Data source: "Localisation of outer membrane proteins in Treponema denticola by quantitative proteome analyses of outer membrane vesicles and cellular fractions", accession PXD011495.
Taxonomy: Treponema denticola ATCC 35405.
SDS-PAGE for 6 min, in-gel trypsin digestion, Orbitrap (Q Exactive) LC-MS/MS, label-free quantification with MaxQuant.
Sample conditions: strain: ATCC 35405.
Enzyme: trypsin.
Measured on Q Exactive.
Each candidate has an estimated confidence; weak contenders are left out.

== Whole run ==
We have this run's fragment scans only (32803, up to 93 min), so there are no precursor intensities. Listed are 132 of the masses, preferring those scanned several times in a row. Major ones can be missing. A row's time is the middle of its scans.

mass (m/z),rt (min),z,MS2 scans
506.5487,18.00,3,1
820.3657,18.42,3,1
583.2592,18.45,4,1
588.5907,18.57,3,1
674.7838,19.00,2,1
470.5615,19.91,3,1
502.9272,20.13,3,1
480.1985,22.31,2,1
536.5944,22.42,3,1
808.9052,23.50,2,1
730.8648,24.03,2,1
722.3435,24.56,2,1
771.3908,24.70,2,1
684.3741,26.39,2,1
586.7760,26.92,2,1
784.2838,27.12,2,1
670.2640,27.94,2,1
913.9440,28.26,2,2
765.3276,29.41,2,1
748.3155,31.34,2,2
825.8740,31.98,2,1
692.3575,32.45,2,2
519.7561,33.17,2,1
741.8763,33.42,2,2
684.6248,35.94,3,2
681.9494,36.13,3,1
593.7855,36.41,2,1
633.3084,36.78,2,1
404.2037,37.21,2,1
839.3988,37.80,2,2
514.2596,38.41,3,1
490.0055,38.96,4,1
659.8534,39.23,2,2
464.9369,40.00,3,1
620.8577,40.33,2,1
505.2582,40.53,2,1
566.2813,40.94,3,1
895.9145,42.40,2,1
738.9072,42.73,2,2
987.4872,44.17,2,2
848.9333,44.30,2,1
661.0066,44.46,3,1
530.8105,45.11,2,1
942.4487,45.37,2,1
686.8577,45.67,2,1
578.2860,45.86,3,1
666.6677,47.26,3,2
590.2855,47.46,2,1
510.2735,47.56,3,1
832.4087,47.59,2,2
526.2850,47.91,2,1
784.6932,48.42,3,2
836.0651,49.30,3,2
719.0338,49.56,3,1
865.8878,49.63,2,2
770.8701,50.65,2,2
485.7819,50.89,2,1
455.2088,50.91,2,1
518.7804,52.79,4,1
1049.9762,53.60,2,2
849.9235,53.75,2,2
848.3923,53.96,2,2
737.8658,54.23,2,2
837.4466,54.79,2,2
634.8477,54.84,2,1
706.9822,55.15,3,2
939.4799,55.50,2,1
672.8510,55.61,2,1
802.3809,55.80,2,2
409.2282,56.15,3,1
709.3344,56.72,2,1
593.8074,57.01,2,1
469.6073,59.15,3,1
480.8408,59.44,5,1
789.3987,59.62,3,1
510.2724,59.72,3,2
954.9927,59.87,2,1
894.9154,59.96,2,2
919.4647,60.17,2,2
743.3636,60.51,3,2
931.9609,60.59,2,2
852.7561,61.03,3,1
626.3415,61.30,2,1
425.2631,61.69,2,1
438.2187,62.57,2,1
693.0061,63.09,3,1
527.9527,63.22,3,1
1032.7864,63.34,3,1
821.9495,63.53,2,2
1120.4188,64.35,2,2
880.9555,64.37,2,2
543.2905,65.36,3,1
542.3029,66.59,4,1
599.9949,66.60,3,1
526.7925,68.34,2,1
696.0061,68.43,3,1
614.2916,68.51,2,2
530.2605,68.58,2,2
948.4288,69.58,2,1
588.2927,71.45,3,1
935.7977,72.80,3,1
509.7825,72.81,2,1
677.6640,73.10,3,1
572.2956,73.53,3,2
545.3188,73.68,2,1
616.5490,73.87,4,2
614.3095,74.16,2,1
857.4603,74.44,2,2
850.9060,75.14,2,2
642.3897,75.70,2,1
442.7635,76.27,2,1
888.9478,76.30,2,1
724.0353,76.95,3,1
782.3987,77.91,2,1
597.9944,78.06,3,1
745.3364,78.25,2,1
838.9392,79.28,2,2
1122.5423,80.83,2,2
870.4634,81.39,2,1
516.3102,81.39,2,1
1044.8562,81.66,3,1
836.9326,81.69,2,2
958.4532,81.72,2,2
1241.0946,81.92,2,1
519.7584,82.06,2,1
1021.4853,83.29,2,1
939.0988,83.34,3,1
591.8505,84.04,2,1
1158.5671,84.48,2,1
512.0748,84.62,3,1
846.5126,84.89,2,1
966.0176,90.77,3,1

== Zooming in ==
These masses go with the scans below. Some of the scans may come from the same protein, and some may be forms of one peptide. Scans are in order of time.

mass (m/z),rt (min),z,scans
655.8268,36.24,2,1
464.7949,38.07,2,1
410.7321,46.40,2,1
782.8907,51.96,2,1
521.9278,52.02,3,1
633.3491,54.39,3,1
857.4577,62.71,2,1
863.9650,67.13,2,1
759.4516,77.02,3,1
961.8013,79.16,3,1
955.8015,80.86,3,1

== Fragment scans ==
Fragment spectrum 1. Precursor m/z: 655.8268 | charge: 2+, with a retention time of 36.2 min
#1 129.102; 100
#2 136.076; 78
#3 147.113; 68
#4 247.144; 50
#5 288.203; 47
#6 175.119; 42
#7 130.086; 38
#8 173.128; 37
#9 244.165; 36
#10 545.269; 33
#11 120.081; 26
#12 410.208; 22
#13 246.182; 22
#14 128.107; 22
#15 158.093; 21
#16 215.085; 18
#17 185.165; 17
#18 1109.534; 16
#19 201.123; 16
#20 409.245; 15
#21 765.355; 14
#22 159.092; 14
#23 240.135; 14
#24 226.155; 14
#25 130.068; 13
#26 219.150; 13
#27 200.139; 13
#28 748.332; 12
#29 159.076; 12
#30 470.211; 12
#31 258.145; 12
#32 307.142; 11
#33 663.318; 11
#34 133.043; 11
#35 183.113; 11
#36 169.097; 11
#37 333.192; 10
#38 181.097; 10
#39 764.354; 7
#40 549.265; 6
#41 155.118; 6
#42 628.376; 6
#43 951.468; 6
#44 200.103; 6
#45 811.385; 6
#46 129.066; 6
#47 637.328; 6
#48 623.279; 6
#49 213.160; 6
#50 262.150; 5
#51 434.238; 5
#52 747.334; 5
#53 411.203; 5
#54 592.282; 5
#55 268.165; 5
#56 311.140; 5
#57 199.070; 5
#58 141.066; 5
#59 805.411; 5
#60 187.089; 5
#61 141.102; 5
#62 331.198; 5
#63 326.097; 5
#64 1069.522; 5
Candidates, best first:
  VTGTSVQSDTWK at M+2, probability 0.99
Peak assignments:
- y1-H2O, 129.102
- y1-NH3, 130.086
- y1, 147.113
- immonium W, 159.092
- a2, 173.128
- b2-H2O, 183.113
- b2, 201.123
- b3-H2O, 240.135
- b3, 258.145
- y2, 333.192
- y3, 434.238
- y4, 549.265
- y6-NH3, 747.334
- y6-NH3+i, 748.332
- y6, 764.354
- y6+i, 765.355

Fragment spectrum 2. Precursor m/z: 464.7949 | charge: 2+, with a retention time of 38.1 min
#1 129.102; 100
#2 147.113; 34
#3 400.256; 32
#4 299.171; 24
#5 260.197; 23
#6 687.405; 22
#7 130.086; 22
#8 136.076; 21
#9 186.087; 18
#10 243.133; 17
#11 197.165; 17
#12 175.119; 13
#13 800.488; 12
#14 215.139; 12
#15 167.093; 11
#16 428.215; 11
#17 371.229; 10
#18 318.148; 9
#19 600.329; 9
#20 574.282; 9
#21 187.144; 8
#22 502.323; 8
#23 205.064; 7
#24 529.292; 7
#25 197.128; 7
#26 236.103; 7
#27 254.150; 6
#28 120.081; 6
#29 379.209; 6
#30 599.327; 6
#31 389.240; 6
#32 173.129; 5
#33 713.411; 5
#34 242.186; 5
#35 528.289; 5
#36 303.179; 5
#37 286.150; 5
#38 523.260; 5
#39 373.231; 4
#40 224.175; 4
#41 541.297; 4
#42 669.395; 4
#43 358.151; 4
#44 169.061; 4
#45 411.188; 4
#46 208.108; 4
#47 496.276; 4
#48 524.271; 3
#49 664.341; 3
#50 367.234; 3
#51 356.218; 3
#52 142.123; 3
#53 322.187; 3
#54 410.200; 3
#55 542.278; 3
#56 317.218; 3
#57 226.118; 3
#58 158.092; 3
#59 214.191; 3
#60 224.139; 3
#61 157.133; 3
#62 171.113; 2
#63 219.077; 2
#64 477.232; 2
Candidates, best first:
  KIGQLELK, probability 0.99
Peak assignments:
- y1-H2O, 129.102
- y1-NH3, 130.086
- y1, 147.113
- a2, 214.191
- b2-H2O, 224.175
- b2, 242.186
- y2, 260.197
- internal IGQ, 299.171
- internal LEL, 356.218
- y3-H2O, 371.229
- y3, 389.240
- internal GQLE, 428.215
- y4, 502.323
- b6, 669.395
- y6, 687.405
- y7, 800.488

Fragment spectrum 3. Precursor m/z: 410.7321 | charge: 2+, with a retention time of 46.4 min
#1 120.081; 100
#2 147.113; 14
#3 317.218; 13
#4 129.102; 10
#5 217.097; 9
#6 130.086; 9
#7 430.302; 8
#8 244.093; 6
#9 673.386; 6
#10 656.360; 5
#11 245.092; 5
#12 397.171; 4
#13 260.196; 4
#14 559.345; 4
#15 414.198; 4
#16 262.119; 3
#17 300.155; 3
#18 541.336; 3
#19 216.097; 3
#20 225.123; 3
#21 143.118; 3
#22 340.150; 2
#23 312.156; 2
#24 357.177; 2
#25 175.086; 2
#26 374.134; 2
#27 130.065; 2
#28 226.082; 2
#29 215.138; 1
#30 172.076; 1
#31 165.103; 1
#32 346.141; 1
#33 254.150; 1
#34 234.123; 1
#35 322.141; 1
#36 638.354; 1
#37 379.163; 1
Candidates, best first:
  FNELGLK, probability 0.99
Peak assignments:
- immonium F, 120.081
- y1-H2O, 129.102
- y1-NH3, 130.086
- y1, 147.113
- internal NE-CO, 216.097
- internal NE-H2O, 226.082
- a2, 234.123
- internal NE, 244.093
- b2-NH3, 245.092
- y2, 260.196
- b2, 262.119
- internal ELG, 300.155
- y3, 317.218
- internal NEL, 357.177
- b3-NH3, 374.134
- internal NELG, 414.198
- y4, 430.302
- y5-H2O, 541.336
- y5, 559.345
- y6-NH3, 656.360
- y6, 673.386

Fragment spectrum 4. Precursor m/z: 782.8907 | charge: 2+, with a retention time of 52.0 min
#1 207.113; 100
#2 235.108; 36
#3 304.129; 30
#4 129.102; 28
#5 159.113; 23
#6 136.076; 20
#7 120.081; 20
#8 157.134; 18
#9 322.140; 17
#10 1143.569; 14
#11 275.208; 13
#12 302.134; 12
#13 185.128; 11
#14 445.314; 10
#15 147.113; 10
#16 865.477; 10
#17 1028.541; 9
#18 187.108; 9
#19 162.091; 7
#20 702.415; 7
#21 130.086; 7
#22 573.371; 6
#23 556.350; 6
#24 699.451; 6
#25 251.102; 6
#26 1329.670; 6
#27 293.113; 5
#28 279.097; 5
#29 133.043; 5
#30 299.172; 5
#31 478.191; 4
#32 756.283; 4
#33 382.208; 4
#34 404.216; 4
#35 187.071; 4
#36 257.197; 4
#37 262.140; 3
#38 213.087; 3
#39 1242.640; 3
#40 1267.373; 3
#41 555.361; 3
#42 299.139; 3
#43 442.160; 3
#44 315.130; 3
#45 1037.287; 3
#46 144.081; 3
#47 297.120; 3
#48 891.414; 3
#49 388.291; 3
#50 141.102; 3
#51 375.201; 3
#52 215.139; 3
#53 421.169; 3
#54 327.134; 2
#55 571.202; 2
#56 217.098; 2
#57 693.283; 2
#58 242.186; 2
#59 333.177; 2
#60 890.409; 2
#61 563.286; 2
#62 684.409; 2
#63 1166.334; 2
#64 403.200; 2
Candidates, best first:
  SFSVDYYEQGIKK at M+1, probability 0.99
Peak assignments:
- immonium F, 120.081
- y1-H2O, 129.102
- y1-NH3, 130.086
- immonium Y, 136.076
- y1, 147.113
- internal SV-CO, 159.113
- internal SV, 187.108
- a2, 207.113
- b2-H2O, 217.098
- b2, 235.108
- internal IK, 242.186
- internal DY-CO, 251.102
- y2-H2O, 257.197
- y2, 275.208
- internal DY, 279.097
- internal YE, 293.113
- internal EQG-H2O, 297.120
- internal YY-CO, 299.139
- internal QGI, 299.172
- internal SVD, 302.134
- b3-H2O, 304.129
- internal EQG, 315.130
- b3, 322.140
- internal YY, 327.134
- y3, 388.291
- b4-H2O, 403.200
- internal YEQ, 421.169
- internal DYY, 442.160
- y4, 445.314
- internal YEQG, 478.191
- y5-NH3, 556.350
- y9-H2O(2+), 563.286
- internal DYYE, 571.202
- y5, 573.371
- y6-H2O, 684.409
- y6, 702.415
- y7, 865.477
- y8, 1028.541
- y9, 1143.569
- y10, 1242.640
- y11, 1329.670

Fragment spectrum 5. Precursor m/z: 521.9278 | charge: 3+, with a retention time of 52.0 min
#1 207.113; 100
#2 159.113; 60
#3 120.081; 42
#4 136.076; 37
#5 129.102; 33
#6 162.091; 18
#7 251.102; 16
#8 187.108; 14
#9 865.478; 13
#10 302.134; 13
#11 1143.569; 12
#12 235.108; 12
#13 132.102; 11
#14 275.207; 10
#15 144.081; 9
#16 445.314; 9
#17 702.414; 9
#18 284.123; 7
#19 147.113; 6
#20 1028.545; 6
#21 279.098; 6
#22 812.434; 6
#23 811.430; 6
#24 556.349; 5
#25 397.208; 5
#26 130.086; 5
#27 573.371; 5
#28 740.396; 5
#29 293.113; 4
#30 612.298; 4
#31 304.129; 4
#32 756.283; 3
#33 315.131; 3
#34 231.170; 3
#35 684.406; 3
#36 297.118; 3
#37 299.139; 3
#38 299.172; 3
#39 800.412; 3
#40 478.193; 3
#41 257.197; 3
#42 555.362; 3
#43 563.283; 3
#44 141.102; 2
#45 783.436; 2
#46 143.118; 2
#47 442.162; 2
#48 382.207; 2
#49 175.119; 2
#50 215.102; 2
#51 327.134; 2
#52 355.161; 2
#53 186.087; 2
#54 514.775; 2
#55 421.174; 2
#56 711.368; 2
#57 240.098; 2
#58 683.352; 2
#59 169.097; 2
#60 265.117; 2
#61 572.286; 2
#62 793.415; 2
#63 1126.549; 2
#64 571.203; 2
Candidates, best first:
  SFSVDYYEQGIKK, probability 0.99
Peak assignments:
- immonium F, 120.081
- y1-H2O, 129.102
- y1-NH3, 130.086
- immonium Y, 136.076
- y1, 147.113
- internal SV-CO, 159.113
- internal SV-H2O, 169.097
- internal QG, 186.087
- internal SV, 187.108
- a2, 207.113
- internal VD, 215.102
- b2, 235.108
- internal DY-CO, 251.102
- y2-H2O, 257.197
- internal YE-CO, 265.117
- y2, 275.207
- internal DY, 279.098
- internal SVD-H2O, 284.123
- internal YE, 293.113
- internal EQG-H2O, 297.118
- internal YY-CO, 299.139
- internal QGI, 299.172
- internal SVD, 302.134
- b3-H2O, 304.129
- internal EQG, 315.131
- internal YY, 327.134
- internal YEQ, 421.174
- internal DYY, 442.162
- y4, 445.314
- internal YEQG, 478.193
- y8(2+), 514.775
- y5-NH3, 556.349
- y9-H2O(2+), 563.283
- internal DYYE, 571.203
- y9(2+), 572.286
- y5, 573.371
- y6-H2O, 684.406
- y6, 702.414
- y7, 865.478
- y8, 1028.545
- y9-NH3, 1126.549
- y9, 1143.569

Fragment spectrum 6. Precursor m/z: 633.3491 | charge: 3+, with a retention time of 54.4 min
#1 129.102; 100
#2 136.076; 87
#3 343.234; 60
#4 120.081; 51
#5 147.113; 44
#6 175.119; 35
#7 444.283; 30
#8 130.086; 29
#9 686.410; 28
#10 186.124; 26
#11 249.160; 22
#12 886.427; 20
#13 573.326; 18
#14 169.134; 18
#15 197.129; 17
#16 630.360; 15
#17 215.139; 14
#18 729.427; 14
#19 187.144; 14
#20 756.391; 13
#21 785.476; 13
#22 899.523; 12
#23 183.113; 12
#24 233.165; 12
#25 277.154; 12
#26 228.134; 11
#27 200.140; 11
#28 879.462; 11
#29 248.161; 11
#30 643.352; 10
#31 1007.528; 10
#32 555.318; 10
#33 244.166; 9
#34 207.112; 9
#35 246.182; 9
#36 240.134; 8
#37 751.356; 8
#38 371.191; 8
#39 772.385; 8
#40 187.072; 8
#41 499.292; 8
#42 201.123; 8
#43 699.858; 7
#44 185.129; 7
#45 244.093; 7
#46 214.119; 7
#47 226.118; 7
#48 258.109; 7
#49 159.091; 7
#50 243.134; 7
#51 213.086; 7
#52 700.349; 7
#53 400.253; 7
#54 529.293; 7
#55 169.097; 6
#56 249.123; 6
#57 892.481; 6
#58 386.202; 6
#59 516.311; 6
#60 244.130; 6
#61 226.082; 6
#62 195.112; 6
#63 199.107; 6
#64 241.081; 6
Candidates, best first:
  GKTIEGGENLNVIETPVK, probability 0.99
Peak assignments:
- y1-H2O, 129.102
- y1-NH3, 130.086
- y1, 147.113
- b2-NH3, 169.097
- b2, 186.124
- internal EGG-H2O, 226.082
- internal EGG, 244.093
- y2, 246.182
- y3, 343.234
- b4, 400.253
- y4, 444.283
- y5-H2O, 555.318
- y5, 573.326
- y6, 686.410
- b8, 772.385
- y7, 785.476
- b9, 886.427
- y8, 899.523

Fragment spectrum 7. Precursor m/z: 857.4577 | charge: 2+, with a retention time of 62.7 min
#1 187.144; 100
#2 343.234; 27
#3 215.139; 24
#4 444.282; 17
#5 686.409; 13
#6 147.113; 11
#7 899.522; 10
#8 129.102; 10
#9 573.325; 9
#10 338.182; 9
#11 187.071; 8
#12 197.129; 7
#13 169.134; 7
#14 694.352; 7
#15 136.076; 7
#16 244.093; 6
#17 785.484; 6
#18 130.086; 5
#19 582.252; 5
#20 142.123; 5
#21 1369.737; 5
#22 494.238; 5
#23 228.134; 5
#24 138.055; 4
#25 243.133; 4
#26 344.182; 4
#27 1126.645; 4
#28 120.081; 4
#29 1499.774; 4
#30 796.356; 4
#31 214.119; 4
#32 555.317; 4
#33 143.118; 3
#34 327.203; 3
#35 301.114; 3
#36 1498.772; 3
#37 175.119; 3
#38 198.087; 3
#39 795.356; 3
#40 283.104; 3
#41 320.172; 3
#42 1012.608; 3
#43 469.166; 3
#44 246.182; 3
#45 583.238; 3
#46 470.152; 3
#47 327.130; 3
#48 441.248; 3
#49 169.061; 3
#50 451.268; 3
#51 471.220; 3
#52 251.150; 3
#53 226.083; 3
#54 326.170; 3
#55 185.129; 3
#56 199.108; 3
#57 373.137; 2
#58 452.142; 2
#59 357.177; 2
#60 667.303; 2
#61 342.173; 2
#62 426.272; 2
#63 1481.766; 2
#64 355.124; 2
Candidates, best first:
  TIEGGENLNVIETPVK at M+1, probability 0.99
Peak assignments:
- y1-H2O, 129.102
- y1-NH3, 130.086
- y1, 147.113
- internal EG-H2O, 169.061
- internal EG, 187.071
- a2, 187.144
- b2-H2O, 197.129
- internal TP, 199.108
- internal NV, 214.119
- b2, 215.139
- internal EN-H2O, 226.083
- internal NL, 228.134
- internal IE, 243.133
- internal EN, 244.093
- y2, 246.182
- internal GEN-H2O, 283.104
- internal GEN, 301.114
- b3-H2O, 326.170
- internal LNV, 327.203
- y3, 343.234
- b3, 344.182
- internal ENL, 357.177
- internal EGGE, 373.137
- y4-H2O, 426.272
- internal NLNV, 441.248
- y4, 444.282
- internal ENLN, 471.220
- y5-H2O, 555.317
- y5, 573.325
- y6, 686.409
- y7, 785.484
- y8, 899.522
- y9, 1012.608
- y10, 1126.645
- y13, 1369.737
- y14, 1498.772
- y14+i, 1499.774

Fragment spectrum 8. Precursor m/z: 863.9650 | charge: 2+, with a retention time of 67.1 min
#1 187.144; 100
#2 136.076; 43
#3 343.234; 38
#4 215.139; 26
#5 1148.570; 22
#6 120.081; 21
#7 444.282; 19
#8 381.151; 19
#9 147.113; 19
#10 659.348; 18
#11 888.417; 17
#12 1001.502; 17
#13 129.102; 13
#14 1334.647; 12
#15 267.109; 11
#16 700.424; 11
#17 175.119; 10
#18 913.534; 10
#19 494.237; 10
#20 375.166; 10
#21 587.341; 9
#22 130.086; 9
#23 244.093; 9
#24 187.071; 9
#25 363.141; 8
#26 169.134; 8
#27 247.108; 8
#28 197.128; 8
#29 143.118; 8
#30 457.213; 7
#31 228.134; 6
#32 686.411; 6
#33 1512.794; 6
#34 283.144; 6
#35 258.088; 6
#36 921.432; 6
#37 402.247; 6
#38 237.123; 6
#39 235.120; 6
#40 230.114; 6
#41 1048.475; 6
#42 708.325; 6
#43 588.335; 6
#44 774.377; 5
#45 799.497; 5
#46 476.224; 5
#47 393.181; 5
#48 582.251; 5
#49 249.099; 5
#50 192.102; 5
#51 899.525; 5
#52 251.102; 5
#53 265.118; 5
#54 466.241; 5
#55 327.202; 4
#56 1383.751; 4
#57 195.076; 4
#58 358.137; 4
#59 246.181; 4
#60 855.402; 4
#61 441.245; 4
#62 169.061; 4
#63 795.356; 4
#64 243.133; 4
Relative to scan 6, this peptide measures about 171.11 Da lighter. The peaks in common include scan 6's y1, y2, y3 and y4.
Candidates, best first:
  TIEGGENLNVIE[+14.0157]TPVK, probability 0.90
Peak assignments:
- y1-H2O, 129.102
- y1-NH3, 130.086
- y1, 147.113
- a2, 187.144
- b2-H2O, 197.128
- b2, 215.139
- internal EGG, 244.093
- y2, 246.181
- internal LNV, 327.202
- y3, 343.234
- internal GGEN, 358.137
- internal NLNV, 441.245
- y4, 444.282
- y5, 587.341
- y6, 700.424
- y7, 799.497
- y8, 913.534
- y13, 1383.751
- y14, 1512.794

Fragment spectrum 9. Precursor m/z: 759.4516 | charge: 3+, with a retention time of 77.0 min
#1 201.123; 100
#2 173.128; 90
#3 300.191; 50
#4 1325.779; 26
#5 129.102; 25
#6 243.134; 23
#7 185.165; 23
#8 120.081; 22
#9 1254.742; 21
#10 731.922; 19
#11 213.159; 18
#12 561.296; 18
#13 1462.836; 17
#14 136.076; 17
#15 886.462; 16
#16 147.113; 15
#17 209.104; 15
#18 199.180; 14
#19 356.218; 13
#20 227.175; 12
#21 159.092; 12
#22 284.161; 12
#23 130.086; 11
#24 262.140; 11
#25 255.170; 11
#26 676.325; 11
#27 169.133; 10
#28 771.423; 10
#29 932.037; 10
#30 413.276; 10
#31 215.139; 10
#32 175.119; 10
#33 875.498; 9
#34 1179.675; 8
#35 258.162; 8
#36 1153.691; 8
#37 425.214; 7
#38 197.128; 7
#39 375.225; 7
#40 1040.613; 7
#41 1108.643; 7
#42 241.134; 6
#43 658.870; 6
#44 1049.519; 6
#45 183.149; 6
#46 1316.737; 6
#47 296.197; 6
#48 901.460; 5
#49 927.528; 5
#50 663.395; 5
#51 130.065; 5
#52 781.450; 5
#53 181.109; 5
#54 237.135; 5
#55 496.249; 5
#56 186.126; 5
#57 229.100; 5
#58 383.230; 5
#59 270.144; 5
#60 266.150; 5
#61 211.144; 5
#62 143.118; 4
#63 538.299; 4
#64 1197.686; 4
Candidates, best first:
  SLVILSTVHATLLRPIGELDK at M+1, probability 0.99
Peak assignments:
- y1-H2O, 129.102
- y1-NH3, 130.086
- y1, 147.113
- a2, 173.128
- internal HA-CO, 181.109
- internal PI-CO, 183.149
- internal LV-CO, 185.165
- internal TL-H2O, 197.128
- internal IL-CO, 199.180
- b2, 201.123
- internal HA, 209.104
- internal PI, 211.144
- internal LV, 213.159
- internal TL, 215.139
- internal IL, 227.175
- internal VH, 237.135
- internal EL, 243.134
- y2, 262.140
- b3, 300.191
- y3, 375.225
- b4, 413.276
- internal STVH, 425.214
- y12(2+), 663.395
- y13(2+), 731.922
- y7, 771.423
- y14(2+), 781.450
- y16(2+), 875.498
- y8, 927.528
- y17(2+), 932.037
- y9, 1040.613
- y10, 1153.691
- y11, 1254.742
- y12, 1325.779
- y13, 1462.836

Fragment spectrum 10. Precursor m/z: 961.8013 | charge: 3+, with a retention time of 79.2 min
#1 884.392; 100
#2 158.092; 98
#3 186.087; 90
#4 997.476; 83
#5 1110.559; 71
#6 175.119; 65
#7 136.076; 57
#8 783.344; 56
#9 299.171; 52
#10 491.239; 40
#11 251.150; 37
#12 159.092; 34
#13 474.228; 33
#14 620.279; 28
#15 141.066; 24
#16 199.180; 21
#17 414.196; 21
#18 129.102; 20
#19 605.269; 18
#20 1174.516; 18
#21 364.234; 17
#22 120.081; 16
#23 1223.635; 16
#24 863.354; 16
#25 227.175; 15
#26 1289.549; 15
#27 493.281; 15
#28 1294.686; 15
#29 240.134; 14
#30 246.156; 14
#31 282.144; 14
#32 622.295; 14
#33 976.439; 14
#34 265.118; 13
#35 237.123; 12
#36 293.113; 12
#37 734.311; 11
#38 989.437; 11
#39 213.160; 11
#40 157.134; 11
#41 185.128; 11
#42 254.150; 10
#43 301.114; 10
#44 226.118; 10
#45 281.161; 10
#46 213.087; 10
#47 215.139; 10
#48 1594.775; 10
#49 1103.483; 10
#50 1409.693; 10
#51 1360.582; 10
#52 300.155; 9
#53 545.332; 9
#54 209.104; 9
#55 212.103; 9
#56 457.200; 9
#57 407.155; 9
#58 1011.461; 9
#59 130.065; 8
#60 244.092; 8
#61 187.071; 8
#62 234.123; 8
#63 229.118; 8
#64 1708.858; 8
Candidates, best first:
  NALDYEM[+15.9949]LHALNADAILLTYENMAR at M+2, probability 0.95
Peak assignments:
- immonium Y, 136.076
- internal AL-CO, 157.134
- a2, 158.092
- y1, 175.119
- internal AL, 185.128
- b2, 186.087
- internal AD, 187.071
- internal IL-CO, 199.180
- internal HA, 209.104
- internal LT, 215.139
- internal IL, 227.175
- internal LD, 229.118
- internal TY-CO, 237.123
- internal EN, 244.092
- y2, 246.156
- internal LH, 251.150
- internal TY, 265.118
- b3-H2O, 281.161
- b3-NH3, 282.144
- internal YE, 293.113
- b3, 299.171
- internal ALD, 300.155
- internal NAD, 301.114
- internal YEN, 407.155
- b4, 414.196
- y4, 491.239
- y5, 620.279
- y6, 783.344
- y7, 884.392
- y8, 997.476
- b9, 1103.483
- y9, 1110.559
- b10, 1174.516
- y10, 1223.635
- y11, 1294.686
- y14, 1594.775

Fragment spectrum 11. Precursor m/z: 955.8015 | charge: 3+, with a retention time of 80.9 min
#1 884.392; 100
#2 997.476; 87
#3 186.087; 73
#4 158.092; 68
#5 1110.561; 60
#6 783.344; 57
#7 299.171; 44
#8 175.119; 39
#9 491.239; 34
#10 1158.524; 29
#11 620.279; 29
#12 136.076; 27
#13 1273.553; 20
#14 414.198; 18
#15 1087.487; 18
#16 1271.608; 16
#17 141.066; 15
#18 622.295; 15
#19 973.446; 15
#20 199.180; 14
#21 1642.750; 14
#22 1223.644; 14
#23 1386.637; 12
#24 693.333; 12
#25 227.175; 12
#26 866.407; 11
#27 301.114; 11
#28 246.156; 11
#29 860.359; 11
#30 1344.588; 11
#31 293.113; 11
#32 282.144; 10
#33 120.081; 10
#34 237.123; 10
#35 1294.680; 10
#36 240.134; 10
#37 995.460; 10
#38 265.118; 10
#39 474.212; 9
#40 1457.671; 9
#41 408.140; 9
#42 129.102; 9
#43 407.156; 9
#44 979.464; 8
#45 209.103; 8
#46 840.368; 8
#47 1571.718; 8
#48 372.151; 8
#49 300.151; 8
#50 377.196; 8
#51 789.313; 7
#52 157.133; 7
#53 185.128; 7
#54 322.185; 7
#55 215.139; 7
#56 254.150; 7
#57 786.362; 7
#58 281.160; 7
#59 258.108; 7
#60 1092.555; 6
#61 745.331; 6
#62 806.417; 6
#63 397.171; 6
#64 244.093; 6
Candidates, best first:
  NALDYEMLHALNADAILLTYENMAR, probability 0.99
Peak assignments:
- immonium Y, 136.076
- internal AL-CO, 157.133
- a2, 158.092
- y1, 175.119
- internal AL, 185.128
- b2, 186.087
- internal IL-CO, 199.180
- internal HA, 209.103
- internal LT, 215.139
- internal IL, 227.175
- internal TY-CO, 237.123
- internal EN, 244.093
- y2, 246.156
- internal ADA, 258.108
- internal TY, 265.118
- b3-H2O, 281.160
- b3-NH3, 282.144
- internal YE, 293.113
- b3, 299.171
- internal NAD, 301.114
- internal LHA, 322.185
- internal NADA, 372.151
- y3, 377.196
- b4-NH3, 397.171
- internal YEN, 407.156
- internal DYE, 408.140
- b4, 414.198
- y4-NH3, 474.212
- y4, 491.239
- y5, 620.279
- b12(2+), 693.333
- y6, 783.344
- b14(2+), 786.362
- y7, 884.392
- y8-H2O, 979.464
- y8, 997.476
- b9, 1087.487
- y9-H2O, 1092.555
- y9, 1110.561
- b10, 1158.524
- y10, 1223.644
- b11, 1271.608
- y11, 1294.680
- b14, 1571.718
- b15, 1642.750

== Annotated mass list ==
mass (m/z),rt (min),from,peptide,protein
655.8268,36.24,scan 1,VTGTSVQSDTWK at M+2,"Iron compound ABC transporter, periplasmic iron compound-binding protein, putative (Q73PP9)"
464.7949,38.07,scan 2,KIGQLELK,"Iron compound ABC transporter, periplasmic iron compound-binding protein, putative (Q73PP9)"
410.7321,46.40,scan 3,FNELGLK,"Iron compound ABC transporter, periplasmic iron compound-binding protein, putative (Q73PP9)"
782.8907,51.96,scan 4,SFSVDYYEQGIKK at M+1,"Iron compound ABC transporter, periplasmic iron compound-binding protein, putative (Q73PP9)"
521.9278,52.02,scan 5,SFSVDYYEQGIKK,"Iron compound ABC transporter, periplasmic iron compound-binding protein, putative (Q73PP9)"
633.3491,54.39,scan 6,GKTIEGGENLNVIETPVK,"Iron compound ABC transporter, periplasmic iron compound-binding protein, putative (Q73PP9)"
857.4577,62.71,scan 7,TIEGGENLNVIETPVK at M+1,"Iron compound ABC transporter, periplasmic iron compound-binding protein, putative (Q73PP9)"
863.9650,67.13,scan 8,TIEGGENLNVIE[+14.0157]TPVK,"Iron compound ABC transporter, periplasmic iron compound-binding protein, putative (Q73PP9)"
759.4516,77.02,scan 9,SLVILSTVHATLLRPIGELDK at M+1,"Iron compound ABC transporter, periplasmic iron compound-binding protein, putative (Q73PP9)"
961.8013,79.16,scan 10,NALDYEM[+15.9949]LHALNADAILLTYENMAR at M+2,"Iron compound ABC transporter, periplasmic iron compound-binding protein, putative (Q73PP9)"
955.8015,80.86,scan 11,NALDYEMLHALNADAILLTYENMAR,"Iron compound ABC transporter, periplasmic iron compound-binding protein, putative (Q73PP9)"

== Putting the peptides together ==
- Scans 1, 2, 3, 4, 5, 6, 7, 8, 9, 10 and 11: 8 peptides of Iron compound ABC transporter, periplasmic iron compound-binding protein, putative (TDE_0748, Q73PP9). These scans cover residues 36-43, 47-59, 74-124, 144-168 and 176-182 of its 385 residues.